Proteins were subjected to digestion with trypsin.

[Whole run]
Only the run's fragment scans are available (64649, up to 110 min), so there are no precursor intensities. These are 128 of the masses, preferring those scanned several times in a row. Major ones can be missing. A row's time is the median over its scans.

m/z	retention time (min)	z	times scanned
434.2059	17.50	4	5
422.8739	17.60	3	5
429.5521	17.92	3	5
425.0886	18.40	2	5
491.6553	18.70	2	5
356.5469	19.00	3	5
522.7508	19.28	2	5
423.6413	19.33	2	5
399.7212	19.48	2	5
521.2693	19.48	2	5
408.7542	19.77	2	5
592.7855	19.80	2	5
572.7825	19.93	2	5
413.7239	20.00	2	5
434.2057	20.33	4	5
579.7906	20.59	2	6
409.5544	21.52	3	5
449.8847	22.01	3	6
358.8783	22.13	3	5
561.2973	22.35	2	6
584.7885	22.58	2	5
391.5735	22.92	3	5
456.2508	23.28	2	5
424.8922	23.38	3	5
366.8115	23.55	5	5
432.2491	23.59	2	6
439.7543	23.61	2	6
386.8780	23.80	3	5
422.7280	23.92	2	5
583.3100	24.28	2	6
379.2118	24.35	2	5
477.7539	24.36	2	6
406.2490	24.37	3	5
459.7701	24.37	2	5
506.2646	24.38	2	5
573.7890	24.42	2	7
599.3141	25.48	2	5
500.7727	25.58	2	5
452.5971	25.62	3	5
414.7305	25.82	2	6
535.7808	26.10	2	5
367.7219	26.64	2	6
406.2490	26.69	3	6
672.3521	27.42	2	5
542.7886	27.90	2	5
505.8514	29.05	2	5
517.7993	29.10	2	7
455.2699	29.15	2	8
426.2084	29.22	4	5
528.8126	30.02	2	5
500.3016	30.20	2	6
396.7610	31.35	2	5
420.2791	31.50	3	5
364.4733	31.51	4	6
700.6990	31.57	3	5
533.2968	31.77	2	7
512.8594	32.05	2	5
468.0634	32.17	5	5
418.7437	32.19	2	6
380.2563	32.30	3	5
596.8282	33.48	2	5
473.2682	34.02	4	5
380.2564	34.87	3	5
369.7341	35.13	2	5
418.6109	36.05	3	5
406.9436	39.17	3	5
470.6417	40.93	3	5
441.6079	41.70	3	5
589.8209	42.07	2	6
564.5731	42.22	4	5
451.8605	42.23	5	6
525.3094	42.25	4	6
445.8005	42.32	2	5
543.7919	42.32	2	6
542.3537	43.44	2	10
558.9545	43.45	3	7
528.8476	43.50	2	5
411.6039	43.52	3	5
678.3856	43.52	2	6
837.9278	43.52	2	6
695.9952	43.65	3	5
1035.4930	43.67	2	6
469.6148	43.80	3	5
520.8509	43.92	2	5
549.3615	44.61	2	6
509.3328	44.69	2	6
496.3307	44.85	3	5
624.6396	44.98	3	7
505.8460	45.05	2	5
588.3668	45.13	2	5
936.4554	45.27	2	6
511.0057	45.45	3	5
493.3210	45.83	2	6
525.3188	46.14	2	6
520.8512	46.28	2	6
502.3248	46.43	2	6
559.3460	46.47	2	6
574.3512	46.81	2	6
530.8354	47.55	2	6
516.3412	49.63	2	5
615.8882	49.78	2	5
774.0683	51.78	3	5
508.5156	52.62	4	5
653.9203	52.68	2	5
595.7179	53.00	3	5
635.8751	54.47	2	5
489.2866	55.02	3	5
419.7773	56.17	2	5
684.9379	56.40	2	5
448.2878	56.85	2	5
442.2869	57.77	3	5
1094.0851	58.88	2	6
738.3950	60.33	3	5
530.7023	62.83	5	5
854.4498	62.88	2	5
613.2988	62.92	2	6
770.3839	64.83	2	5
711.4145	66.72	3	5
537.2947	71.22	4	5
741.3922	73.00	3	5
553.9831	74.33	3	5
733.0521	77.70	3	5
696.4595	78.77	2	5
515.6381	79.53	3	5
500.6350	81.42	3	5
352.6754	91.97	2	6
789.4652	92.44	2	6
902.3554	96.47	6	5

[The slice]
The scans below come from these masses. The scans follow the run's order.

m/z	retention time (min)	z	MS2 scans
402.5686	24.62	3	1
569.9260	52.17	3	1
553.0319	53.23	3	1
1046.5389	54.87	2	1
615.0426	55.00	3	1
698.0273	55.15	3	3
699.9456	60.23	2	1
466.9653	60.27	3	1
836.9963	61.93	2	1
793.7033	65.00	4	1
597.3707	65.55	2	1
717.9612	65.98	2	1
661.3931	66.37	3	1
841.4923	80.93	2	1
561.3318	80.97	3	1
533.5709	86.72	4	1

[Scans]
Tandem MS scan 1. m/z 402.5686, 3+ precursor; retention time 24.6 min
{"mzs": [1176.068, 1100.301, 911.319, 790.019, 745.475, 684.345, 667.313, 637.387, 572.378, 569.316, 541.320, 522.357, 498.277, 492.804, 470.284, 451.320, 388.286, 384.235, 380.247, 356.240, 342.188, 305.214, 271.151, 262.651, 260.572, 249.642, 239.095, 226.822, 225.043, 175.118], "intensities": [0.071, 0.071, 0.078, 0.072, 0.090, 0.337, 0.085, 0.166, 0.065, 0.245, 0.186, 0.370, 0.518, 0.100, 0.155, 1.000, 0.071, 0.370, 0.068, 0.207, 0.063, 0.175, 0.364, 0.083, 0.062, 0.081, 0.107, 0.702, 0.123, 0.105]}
Peaks accounted for:
m/z 451.320: y1
m/z 522.357: y2
m/z 637.387: y3
m/z 271.151: b2
m/z 384.235: b3
m/z 498.277: b4
m/z 249.642: b4 2+
m/z 569.316: b5
m/z 684.345: b6
m/z 667.313: b6-NH3
m/z 356.240: a3
m/z 470.284: a4
m/z 541.320: a5
m/z 305.214: intact tag
First choice: RNINADAK[TMTpro]
Confidence: near certain

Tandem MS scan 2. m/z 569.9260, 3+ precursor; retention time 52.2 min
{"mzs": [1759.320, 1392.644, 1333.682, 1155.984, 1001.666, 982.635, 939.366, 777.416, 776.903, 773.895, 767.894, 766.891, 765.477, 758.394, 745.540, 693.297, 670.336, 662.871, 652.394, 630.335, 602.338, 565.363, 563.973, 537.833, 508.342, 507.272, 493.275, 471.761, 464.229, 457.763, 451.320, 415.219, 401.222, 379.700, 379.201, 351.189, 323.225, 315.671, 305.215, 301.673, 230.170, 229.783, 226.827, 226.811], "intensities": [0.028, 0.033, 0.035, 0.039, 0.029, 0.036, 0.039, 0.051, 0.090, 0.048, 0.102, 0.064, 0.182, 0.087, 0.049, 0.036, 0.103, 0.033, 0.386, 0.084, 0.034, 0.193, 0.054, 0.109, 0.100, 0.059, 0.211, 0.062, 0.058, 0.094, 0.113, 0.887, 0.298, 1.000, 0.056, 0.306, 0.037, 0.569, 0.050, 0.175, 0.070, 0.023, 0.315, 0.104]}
Peaks accounted for:
m/z 464.229: y4
m/z 693.297: y6
m/z 939.366: y8
m/z 507.272: b2
m/z 670.336: b3
m/z 305.215: intact tag
First choice: [TMTpro]-DSYVDMNDSMAR
Confidence: very likely
Apparently also in the isolation window: [TMTpro]-MGHAGAIISGGK[TMTpro] [z=3] - y1 451.320, b2 493.275, y2 508.342, y3 565.363, b3 630.335, y4 652.394, b5 758.394, y5 765.477

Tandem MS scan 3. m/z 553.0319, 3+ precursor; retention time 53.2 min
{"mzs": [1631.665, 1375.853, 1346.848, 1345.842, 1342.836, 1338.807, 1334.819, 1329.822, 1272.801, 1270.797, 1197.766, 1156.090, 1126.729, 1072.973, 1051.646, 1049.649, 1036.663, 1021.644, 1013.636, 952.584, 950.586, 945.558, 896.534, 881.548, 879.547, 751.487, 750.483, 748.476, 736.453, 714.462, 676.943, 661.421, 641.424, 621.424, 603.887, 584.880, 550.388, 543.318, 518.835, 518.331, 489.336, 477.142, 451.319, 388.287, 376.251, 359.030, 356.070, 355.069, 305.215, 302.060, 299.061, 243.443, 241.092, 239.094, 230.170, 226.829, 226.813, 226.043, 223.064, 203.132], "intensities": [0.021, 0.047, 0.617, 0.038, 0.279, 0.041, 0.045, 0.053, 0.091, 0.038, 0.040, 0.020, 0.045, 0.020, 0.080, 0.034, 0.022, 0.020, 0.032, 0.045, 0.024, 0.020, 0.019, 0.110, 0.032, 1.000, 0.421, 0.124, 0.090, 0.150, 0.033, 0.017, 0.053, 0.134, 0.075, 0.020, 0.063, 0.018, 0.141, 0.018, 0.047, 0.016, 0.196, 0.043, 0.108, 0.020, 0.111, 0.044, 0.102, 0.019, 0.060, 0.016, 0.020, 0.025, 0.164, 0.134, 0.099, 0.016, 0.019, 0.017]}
Peaks accounted for:
m/z 451.319: y1
m/z 550.388: y2
m/z 621.424: y3
m/z 736.453: y4
m/z 584.880: y5 2+
m/z 641.424: y6 2+
m/z 376.251: b1
m/z 489.336: b2
m/z 1036.663: b4
m/z 518.835: b4 2+
m/z 603.887: b6 2+
m/z 305.215: intact tag
First choice: [TMTpro]-ALK[TMTpro]DAVK[TMTpro]
Confidence: near certain

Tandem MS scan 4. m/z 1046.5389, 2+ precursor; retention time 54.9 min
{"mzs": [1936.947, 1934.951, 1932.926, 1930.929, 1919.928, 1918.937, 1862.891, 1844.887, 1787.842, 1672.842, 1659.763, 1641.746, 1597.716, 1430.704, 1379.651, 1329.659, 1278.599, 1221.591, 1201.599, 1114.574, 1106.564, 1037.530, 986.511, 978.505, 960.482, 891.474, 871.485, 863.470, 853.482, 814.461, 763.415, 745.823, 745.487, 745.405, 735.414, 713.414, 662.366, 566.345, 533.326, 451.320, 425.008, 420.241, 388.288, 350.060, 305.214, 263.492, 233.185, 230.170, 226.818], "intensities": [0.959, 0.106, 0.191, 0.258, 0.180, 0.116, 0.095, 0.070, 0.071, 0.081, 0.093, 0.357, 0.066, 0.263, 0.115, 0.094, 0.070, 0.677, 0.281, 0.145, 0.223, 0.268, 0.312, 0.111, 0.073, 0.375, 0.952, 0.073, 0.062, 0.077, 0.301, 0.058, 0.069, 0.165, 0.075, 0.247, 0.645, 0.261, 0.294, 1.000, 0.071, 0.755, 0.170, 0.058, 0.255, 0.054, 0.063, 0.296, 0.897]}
Peaks accounted for:
m/z 451.320: y1
m/z 566.345: y2
m/z 713.414: y3
m/z 814.461: y4
m/z 871.485: y5
m/z 986.511: y6
m/z 1114.574: y7
m/z 1201.599: y8
m/z 1329.659: y9
m/z 1430.704: y10
m/z 1672.842: y12
m/z 420.241: b1
m/z 533.326: b2
m/z 662.366: b3
m/z 763.415: b4
m/z 891.474: b5
m/z 978.505: b6
m/z 1106.564: b7
m/z 1221.591: b8
m/z 1379.651: b10
m/z 1641.746: b12
m/z 853.482: y5-H2O
m/z 745.405: b4-H2O
m/z 1037.530: precursor-H2O 2+
m/z 305.214: intact tag
First choice: [TMTpro]-DLETQSQDGTFDK[TMTpro]
Confidence: near certain

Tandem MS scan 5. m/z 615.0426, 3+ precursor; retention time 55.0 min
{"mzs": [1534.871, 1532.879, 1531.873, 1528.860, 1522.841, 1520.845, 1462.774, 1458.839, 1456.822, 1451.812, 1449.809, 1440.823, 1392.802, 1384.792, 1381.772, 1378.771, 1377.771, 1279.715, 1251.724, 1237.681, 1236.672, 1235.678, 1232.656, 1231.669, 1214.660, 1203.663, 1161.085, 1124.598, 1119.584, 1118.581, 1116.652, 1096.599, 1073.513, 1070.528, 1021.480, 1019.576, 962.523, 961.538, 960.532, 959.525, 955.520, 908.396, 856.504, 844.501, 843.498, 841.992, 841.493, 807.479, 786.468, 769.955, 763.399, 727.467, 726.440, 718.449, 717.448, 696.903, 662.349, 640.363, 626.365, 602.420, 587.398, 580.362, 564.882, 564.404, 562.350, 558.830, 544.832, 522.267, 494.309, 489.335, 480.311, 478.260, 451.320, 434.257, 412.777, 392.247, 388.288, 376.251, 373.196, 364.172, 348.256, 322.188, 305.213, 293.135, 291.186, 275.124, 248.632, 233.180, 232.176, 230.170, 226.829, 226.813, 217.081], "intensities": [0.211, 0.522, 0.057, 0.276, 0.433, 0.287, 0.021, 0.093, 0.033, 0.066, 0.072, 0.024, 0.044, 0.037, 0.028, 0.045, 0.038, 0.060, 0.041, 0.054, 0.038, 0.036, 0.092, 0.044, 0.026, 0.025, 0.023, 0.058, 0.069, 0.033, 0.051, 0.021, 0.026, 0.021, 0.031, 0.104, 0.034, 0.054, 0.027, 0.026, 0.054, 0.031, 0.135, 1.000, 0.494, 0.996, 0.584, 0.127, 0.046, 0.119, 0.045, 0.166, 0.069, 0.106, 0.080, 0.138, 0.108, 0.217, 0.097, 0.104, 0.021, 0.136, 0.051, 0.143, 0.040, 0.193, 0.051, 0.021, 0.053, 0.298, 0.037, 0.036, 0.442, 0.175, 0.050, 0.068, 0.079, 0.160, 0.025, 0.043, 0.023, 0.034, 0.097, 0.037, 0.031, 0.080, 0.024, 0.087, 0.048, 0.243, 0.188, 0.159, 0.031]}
Peaks accounted for:
m/z 451.320: y1
m/z 564.404: y2
m/z 727.467: y3
m/z 856.504: y4
m/z 1019.576: y5
m/z 726.440: y6 2+
m/z 392.247: b1
m/z 412.777: b2 2+
m/z 494.309: b3 2+
m/z 1116.652: b4
m/z 558.830: b4 2+
m/z 1279.715: b5
m/z 640.363: b5 2+
m/z 1392.802: b6
m/z 696.903: b6 2+
m/z 1251.724: a5
m/z 305.213: intact tag
First choice: [TMTpro]-SK[TMTpro]YEYIK[TMTpro]
Confidence: near certain

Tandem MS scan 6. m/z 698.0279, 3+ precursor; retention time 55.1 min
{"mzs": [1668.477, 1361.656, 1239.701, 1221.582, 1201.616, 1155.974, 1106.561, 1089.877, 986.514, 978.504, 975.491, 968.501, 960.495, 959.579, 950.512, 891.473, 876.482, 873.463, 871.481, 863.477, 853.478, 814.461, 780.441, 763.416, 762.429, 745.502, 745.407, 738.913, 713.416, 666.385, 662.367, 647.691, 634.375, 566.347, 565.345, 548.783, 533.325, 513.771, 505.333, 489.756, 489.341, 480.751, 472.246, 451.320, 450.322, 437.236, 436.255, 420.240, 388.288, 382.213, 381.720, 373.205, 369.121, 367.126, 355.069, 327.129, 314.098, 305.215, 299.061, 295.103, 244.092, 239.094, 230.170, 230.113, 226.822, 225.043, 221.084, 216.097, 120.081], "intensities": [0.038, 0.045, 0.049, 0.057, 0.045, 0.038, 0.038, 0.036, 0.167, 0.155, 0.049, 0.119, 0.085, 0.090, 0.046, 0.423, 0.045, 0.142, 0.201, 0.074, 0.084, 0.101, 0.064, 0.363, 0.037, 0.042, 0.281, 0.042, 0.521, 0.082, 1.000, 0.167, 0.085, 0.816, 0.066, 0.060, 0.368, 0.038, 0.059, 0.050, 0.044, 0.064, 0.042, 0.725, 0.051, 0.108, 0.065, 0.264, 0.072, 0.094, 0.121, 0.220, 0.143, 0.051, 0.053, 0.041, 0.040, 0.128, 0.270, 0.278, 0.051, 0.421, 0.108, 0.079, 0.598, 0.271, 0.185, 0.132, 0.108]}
The same neutral mass as scan 4, at another charge and at about the same time. Shared peaks include that scan's b7, b8, y1, y2, y3, y4, y5 and y6.
Peaks accounted for:
m/z 451.320: y1
m/z 566.347: y2
m/z 713.416: y3
m/z 814.461: y4
m/z 871.481: y5
m/z 986.514: y6
m/z 420.240: b1
m/z 533.325: b2
m/z 662.367: b3
m/z 763.416: b4
m/z 891.473: b5
m/z 978.504: b6
m/z 1106.561: b7
m/z 1221.582: b8
m/z 853.478: y5-H2O
m/z 968.501: y6-H2O
m/z 548.783: y7-H2O 2+
m/z 745.407: b4-H2O
m/z 873.463: b5-H2O
m/z 960.495: b6-H2O
m/z 1361.656: b10-H2O
m/z 505.333: a2
m/z 634.375: a3
m/z 863.477: a5
m/z 950.512: a6
m/z 216.097: int(QS)
m/z 230.113: int(TQ)
m/z 244.092: int(QD)
m/z 120.081: imm(F)
m/z 305.215: intact tag
First choice: [TMTpro]-DLETQSQDGTFDK[TMTpro]
Confidence: near certain

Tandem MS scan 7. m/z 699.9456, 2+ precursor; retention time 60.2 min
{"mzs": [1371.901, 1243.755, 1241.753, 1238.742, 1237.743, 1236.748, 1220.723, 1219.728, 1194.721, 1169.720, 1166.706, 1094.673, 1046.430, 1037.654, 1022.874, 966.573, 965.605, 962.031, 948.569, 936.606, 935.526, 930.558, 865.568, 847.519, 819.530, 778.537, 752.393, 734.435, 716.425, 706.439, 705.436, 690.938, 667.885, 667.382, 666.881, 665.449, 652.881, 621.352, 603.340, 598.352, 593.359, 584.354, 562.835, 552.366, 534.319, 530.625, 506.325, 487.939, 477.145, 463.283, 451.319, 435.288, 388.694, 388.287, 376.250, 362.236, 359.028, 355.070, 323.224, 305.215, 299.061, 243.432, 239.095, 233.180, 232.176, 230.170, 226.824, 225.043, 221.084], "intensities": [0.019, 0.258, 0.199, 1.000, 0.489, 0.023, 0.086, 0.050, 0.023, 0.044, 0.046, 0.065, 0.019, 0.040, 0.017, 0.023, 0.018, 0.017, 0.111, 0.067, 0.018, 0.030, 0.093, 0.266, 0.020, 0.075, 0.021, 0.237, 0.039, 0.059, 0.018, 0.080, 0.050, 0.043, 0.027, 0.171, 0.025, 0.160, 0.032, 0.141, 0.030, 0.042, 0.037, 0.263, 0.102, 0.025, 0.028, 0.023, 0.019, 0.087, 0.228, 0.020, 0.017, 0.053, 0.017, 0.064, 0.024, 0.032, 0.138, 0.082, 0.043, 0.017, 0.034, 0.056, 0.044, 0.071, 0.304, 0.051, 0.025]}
Peaks accounted for:
m/z 451.319: y1
m/z 552.366: y2
m/z 665.449: y3
m/z 778.537: y4
m/z 865.568: y5
m/z 936.606: y6
m/z 1037.654: y7
m/z 362.236: b1
m/z 463.283: b2
m/z 534.319: b3
m/z 621.352: b4
m/z 734.435: b5
m/z 847.519: b6
m/z 948.569: b7
m/z 603.340: b4-H2O
m/z 716.425: b5-H2O
m/z 930.558: b7-H2O
m/z 435.288: a2
m/z 506.325: a3
m/z 593.359: a4
m/z 706.439: a5
m/z 819.530: a6
m/z 690.938: precursor-H2O 2+
m/z 305.215: intact tag
First choice: [TMTpro]-GTASLLTK[TMTpro]
Confidence: near certain

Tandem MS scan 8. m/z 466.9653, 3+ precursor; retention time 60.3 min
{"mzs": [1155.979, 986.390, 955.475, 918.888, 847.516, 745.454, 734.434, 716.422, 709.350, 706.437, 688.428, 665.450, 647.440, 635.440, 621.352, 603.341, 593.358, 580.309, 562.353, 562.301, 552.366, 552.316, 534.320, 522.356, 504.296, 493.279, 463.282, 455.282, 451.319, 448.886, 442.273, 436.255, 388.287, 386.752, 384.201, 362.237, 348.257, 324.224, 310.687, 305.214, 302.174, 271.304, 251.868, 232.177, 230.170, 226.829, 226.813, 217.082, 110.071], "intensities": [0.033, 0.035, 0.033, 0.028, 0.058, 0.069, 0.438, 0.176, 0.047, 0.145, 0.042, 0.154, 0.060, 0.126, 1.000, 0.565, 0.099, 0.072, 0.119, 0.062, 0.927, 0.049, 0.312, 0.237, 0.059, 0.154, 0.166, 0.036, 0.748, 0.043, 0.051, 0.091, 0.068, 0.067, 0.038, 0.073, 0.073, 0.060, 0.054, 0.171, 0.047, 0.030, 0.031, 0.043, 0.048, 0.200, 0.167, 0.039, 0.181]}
Same neutral mass as scan 7, at another charge and at about the same time. Recurring here: scan 7's b2, b3, b4, b5, b6, y1, y2 and y3.
Peaks accounted for:
m/z 451.319: y1
m/z 552.366: y2
m/z 665.450: y3
m/z 362.237: b1
m/z 463.282: b2
m/z 534.320: b3
m/z 621.352: b4
m/z 734.434: b5
m/z 847.516: b6
m/z 647.440: y3-H2O
m/z 324.224: y3-H2O 2+
m/z 603.341: b4-H2O
m/z 716.422: b5-H2O
m/z 593.358: a4
m/z 706.437: a5
m/z 305.214: intact tag
First choice: [TMTpro]-GTASLLTK[TMTpro]
Confidence: near certain

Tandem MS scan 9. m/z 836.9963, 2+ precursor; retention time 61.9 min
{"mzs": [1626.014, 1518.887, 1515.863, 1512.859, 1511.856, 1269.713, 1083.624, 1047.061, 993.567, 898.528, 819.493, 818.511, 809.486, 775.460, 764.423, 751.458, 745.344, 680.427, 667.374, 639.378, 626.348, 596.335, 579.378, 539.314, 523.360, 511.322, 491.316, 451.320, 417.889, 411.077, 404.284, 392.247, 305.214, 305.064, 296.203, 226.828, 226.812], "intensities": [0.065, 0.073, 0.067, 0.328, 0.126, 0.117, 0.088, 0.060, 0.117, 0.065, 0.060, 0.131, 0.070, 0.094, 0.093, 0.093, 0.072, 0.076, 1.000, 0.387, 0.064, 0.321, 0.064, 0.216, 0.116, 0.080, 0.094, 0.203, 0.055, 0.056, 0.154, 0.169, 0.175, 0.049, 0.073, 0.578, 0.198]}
Peaks accounted for:
m/z 451.320: y1
m/z 579.378: y2
m/z 680.427: y3
m/z 751.458: y4
m/z 898.528: y5
m/z 1083.624: y7
m/z 1269.713: y9
m/z 404.284: b1
m/z 491.316: b2
m/z 775.460: b5
m/z 993.567: b7
m/z 626.348: y9-H2O 2+
m/z 305.214: intact tag
First choice: [TMTpro]-VSVGQFATQK[TMTpro]
Confidence: near certain

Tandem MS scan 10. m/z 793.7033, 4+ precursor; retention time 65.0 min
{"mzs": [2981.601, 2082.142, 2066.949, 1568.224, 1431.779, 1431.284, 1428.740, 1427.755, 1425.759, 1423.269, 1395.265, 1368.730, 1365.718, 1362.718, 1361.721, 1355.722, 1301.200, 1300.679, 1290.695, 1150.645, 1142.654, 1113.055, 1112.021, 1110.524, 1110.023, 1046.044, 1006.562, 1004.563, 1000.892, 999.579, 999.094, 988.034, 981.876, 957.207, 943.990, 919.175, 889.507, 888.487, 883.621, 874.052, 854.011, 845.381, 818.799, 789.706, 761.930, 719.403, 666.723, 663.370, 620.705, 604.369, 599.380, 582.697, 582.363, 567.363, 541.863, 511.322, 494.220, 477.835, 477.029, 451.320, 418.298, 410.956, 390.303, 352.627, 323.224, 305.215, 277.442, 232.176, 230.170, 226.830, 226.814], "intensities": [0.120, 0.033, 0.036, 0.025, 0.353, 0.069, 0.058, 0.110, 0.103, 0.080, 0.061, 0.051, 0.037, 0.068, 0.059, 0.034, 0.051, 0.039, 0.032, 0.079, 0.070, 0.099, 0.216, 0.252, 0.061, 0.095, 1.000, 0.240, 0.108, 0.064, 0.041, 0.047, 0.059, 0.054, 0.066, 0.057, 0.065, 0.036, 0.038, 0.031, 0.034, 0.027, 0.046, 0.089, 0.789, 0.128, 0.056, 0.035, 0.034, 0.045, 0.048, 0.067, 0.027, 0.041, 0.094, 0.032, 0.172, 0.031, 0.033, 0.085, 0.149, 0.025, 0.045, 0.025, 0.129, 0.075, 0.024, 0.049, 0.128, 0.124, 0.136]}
Peaks accounted for:
m/z 451.320: y1
m/z 883.621: y2
m/z 477.835: y3 2+
m/z 541.863: y4 2+
m/z 599.380: y5 2+
m/z 582.363: y7 3+
m/z 620.705: y8 3+
m/z 999.094: y9 2+
m/z 418.298: b1
m/z 719.403: b3
m/z 889.507: b5
m/z 988.034: b12 2+
m/z 390.303: a1
m/z 305.215: intact tag
First choice: [TMTpro]-LWDAVTGQHDK[TMTpro]DDQAK[TMTpro]K[TMTpro]
Confidence: very likely

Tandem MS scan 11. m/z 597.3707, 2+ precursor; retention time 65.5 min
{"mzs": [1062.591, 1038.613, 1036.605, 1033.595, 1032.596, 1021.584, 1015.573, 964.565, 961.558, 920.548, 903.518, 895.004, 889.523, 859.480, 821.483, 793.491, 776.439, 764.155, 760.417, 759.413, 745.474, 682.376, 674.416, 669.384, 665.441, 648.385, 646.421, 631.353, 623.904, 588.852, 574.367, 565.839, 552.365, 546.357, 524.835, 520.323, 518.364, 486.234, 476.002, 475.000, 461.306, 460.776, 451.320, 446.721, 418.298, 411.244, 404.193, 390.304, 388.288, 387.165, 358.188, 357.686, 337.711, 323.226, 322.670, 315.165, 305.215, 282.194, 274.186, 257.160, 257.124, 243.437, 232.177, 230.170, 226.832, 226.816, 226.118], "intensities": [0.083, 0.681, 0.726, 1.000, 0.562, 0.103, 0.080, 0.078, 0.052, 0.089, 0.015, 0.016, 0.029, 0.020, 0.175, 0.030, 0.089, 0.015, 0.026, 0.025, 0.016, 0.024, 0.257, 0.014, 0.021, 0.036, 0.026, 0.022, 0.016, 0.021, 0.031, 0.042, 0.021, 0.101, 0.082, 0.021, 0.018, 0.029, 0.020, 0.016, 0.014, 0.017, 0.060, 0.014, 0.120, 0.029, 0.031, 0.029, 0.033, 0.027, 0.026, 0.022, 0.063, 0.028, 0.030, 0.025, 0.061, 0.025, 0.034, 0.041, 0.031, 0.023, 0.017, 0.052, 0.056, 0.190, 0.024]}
Peaks accounted for:
m/z 274.186: y2
m/z 520.323: y4
m/z 648.385: y5
m/z 776.439: y6
m/z 418.298: b1
m/z 546.357: b2
m/z 674.416: b3
m/z 821.483: b4
m/z 920.548: b5
m/z 257.160: y2-NH3
m/z 631.353: y5-NH3
m/z 759.413: y6-NH3
m/z 903.518: b5-NH3
m/z 390.304: a1
m/z 518.364: a2
m/z 646.421: a3
m/z 793.491: a4
m/z 588.852: precursor-NH3 2+
m/z 305.215: intact tag
First choice: [TMTpro]-LQQFVVR
Confidence: near certain

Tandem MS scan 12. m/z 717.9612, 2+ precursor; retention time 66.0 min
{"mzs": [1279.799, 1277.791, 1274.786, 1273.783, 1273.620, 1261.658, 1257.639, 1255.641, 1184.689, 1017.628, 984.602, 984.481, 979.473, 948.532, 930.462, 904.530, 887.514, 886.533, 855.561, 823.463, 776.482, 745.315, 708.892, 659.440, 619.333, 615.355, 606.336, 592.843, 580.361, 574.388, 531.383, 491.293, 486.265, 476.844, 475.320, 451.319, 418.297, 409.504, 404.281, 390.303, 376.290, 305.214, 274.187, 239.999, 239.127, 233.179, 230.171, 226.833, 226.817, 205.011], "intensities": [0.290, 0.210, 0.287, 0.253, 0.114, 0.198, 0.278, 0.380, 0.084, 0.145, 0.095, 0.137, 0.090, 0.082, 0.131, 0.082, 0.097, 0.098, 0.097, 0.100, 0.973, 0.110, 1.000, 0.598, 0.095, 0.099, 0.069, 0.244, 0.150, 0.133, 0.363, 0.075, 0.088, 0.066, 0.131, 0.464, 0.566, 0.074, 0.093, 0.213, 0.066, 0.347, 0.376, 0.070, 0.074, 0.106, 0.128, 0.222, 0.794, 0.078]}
Peaks accounted for:
m/z 451.319: y1
m/z 580.361: y2
m/z 776.482: y4
m/z 1017.628: y6
m/z 418.297: b1
m/z 531.383: b2
m/z 659.440: b3
m/z 855.561: b5
m/z 984.602: b6
m/z 886.533: y5-H2O
m/z 887.514: y5-NH3
m/z 390.303: a1
m/z 305.214: intact tag
First choice: [TMTpro]-LLQPVEK[TMTpro]
Confidence: near certain

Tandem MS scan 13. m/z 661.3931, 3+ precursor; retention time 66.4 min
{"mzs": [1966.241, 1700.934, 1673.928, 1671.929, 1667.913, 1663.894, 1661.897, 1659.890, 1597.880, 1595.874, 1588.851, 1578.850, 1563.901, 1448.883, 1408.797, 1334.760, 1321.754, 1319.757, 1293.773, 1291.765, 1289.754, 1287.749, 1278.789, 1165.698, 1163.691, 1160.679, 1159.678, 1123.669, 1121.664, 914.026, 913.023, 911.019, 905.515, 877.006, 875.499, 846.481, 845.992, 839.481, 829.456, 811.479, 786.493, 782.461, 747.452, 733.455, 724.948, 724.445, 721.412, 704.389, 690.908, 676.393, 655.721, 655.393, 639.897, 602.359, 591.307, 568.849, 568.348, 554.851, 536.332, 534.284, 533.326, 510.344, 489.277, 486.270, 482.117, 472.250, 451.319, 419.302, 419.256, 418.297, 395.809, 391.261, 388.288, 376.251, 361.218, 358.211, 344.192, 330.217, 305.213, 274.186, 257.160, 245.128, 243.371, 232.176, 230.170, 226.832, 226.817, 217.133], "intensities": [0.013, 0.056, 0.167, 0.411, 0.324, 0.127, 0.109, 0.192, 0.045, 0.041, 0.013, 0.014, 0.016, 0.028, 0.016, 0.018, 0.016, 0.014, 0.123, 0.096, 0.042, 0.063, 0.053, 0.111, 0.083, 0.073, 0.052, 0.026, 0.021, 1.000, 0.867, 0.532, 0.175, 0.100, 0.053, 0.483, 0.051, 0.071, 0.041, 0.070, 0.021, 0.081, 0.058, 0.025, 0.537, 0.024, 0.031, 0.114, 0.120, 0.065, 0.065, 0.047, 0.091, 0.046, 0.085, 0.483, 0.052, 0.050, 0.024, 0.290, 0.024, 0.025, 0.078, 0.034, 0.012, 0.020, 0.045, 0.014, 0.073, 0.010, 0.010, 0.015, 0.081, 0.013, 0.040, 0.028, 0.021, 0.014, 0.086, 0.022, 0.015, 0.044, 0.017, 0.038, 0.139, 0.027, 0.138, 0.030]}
Peaks accounted for:
m/z 274.186: y2
m/z 361.218: y3
m/z 489.277: y4
m/z 602.359: y5
m/z 846.481: y7
m/z 1278.789: y8
m/z 639.897: y8 2+
m/z 1448.883: y10
m/z 724.948: y10 2+
m/z 1563.901: y11
m/z 782.461: y11 2+
m/z 419.256: b1
m/z 534.284: b2
m/z 591.307: b3
m/z 704.389: b4
m/z 568.849: b5 2+
m/z 690.908: b7 2+
m/z 747.452: b8 2+
m/z 811.479: b9 2+
m/z 257.160: y2-NH3
m/z 344.192: y3-NH3
m/z 472.250: y4-NH3
m/z 829.456: y7-NH3
m/z 845.992: b10-H2O 2+
m/z 391.261: a1
m/z 676.393: a4
m/z 655.393: precursor-H2O 3+
m/z 655.721: precursor-NH3 3+
m/z 358.211: int(PFI)
m/z 486.270: int(PFIQ)
m/z 305.213: intact tag
First choice: [TMTpro]-NDGIK[TMTpro]PFIQSVR
Confidence: near certain

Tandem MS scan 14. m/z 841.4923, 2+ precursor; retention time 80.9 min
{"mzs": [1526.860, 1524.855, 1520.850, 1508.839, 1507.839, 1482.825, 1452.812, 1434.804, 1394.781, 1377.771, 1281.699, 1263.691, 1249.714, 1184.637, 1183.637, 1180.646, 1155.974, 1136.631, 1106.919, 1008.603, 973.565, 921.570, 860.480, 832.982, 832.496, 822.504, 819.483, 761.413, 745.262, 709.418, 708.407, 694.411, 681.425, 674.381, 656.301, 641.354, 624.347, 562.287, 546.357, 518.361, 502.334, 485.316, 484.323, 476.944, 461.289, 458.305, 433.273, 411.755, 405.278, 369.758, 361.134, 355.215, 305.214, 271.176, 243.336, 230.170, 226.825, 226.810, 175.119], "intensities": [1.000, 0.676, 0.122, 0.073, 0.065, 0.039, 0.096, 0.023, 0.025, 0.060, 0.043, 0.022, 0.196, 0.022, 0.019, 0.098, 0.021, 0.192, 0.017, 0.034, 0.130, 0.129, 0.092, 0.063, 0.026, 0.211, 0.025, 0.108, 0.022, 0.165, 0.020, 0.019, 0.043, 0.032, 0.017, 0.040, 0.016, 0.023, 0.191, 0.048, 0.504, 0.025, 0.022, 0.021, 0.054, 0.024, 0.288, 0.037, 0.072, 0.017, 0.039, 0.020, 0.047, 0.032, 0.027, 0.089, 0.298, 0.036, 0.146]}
Peaks accounted for:
m/z 175.119: y1
m/z 502.334: y4
m/z 674.381: y6
m/z 761.413: y7
m/z 860.480: y8
m/z 973.565: y9
m/z 1136.631: y10
m/z 1249.714: y11
m/z 433.273: b1
m/z 546.357: b2
m/z 709.418: b3
m/z 822.504: b4
m/z 921.570: b5
m/z 1008.603: b6
m/z 1180.646: b8
m/z 1281.699: b9
m/z 1394.781: b10
m/z 271.176: y2-NH3
m/z 484.323: y4-H2O
m/z 1263.691: b9-H2O
m/z 405.278: a1
m/z 518.361: a2
m/z 681.425: a3
m/z 832.982: precursor-NH3 2+
m/z 361.134: int(SGDT)
m/z 305.214: intact tag
First choice: [TMTpro]-QLYLVSGDTLLR
Confidence: near certain

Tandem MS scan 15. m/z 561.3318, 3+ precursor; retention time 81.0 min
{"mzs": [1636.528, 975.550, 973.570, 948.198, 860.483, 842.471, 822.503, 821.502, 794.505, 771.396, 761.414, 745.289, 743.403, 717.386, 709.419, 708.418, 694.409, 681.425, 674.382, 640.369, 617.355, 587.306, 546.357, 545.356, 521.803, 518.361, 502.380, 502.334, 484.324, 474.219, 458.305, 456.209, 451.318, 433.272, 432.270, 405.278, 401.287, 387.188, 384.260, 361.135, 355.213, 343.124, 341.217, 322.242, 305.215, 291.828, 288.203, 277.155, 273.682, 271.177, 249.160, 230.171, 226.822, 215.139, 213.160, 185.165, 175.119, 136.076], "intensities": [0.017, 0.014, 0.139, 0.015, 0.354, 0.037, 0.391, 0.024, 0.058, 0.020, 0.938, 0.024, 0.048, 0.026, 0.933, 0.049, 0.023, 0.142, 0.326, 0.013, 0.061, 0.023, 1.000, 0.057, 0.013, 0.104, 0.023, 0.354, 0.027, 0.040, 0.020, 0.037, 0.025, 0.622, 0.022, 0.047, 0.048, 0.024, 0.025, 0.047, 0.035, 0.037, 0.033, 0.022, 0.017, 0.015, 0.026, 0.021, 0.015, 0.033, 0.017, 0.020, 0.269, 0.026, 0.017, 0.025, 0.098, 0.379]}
Same neutral mass as scan 14, in a different charge state and at about the same time. The peaks in common include that scan's b3, b4, y1, y4, y6, y7, y8 and y9.
Peaks accounted for:
m/z 175.119: y1
m/z 288.203: y2
m/z 401.287: y3
m/z 502.334: y4
m/z 617.355: y5
m/z 674.382: y6
m/z 761.414: y7
m/z 860.483: y8
m/z 973.570: y9
m/z 433.272: b1
m/z 546.357: b2
m/z 709.419: b3
m/z 822.503: b4
m/z 271.177: y2-NH3
m/z 384.260: y3-NH3
m/z 484.324: y4-H2O
m/z 743.403: y7-H2O
m/z 842.471: y8-H2O
m/z 405.278: a1
m/z 518.361: a2
m/z 681.425: a3
m/z 794.505: a4
m/z 185.165: int(LV-CO)
m/z 213.160: int(LV)
m/z 215.139: int(TL)
m/z 249.160: int(LY-CO)
m/z 277.155: int(LY)
m/z 361.135: int(SGDT)
m/z 387.188: int(GDTL)
m/z 136.076: imm(Y)
m/z 305.215: intact tag
First choice: [TMTpro]-QLYLVSGDTLLR
Confidence: near certain

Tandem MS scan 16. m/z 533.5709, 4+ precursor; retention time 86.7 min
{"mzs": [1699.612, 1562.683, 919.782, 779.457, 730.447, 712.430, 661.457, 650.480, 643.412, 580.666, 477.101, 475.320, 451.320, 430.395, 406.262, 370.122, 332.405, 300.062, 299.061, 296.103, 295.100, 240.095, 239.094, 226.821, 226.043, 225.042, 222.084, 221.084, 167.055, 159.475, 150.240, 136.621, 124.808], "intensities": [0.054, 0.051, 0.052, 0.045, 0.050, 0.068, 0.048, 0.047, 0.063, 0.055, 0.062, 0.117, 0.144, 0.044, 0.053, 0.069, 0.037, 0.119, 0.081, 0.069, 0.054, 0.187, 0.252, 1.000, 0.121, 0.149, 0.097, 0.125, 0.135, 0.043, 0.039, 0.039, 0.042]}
Peaks accounted for:
m/z 451.320: y1
m/z 779.457: y4
m/z 475.320: b2
m/z 643.412: b4
m/z 730.447: b5
m/z 712.430: b5-H2O
First choice: [TMTpro]-GLPASILDALPAEQK[TMTpro]
Confidence: very likely

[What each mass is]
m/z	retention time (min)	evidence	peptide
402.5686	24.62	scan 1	RNINADAK[TMTpro]
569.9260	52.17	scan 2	[TMTpro]-DSYVDMNDSMAR
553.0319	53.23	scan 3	[TMTpro]-ALK[TMTpro]DAVK[TMTpro]
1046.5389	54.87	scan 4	[TMTpro]-DLETQSQDGTFDK[TMTpro]
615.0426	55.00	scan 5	[TMTpro]-SK[TMTpro]YEYIK[TMTpro]
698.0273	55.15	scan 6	[TMTpro]-DLETQSQDGTFDK[TMTpro]
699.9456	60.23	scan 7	[TMTpro]-GTASLLTK[TMTpro]
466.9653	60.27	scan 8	[TMTpro]-GTASLLTK[TMTpro]
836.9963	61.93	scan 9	[TMTpro]-VSVGQFATQK[TMTpro]
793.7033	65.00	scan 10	[TMTpro]-LWDAVTGQHDK[TMTpro]DDQAK[TMTpro]K[TMTpro]
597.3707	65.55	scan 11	[TMTpro]-LQQFVVR
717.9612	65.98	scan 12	[TMTpro]-LLQPVEK[TMTpro]
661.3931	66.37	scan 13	[TMTpro]-NDGIK[TMTpro]PFIQSVR
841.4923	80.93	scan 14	[TMTpro]-QLYLVSGDTLLR
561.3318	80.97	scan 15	[TMTpro]-QLYLVSGDTLLR
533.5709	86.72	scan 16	[TMTpro]-GLPASILDALPAEQK[TMTpro]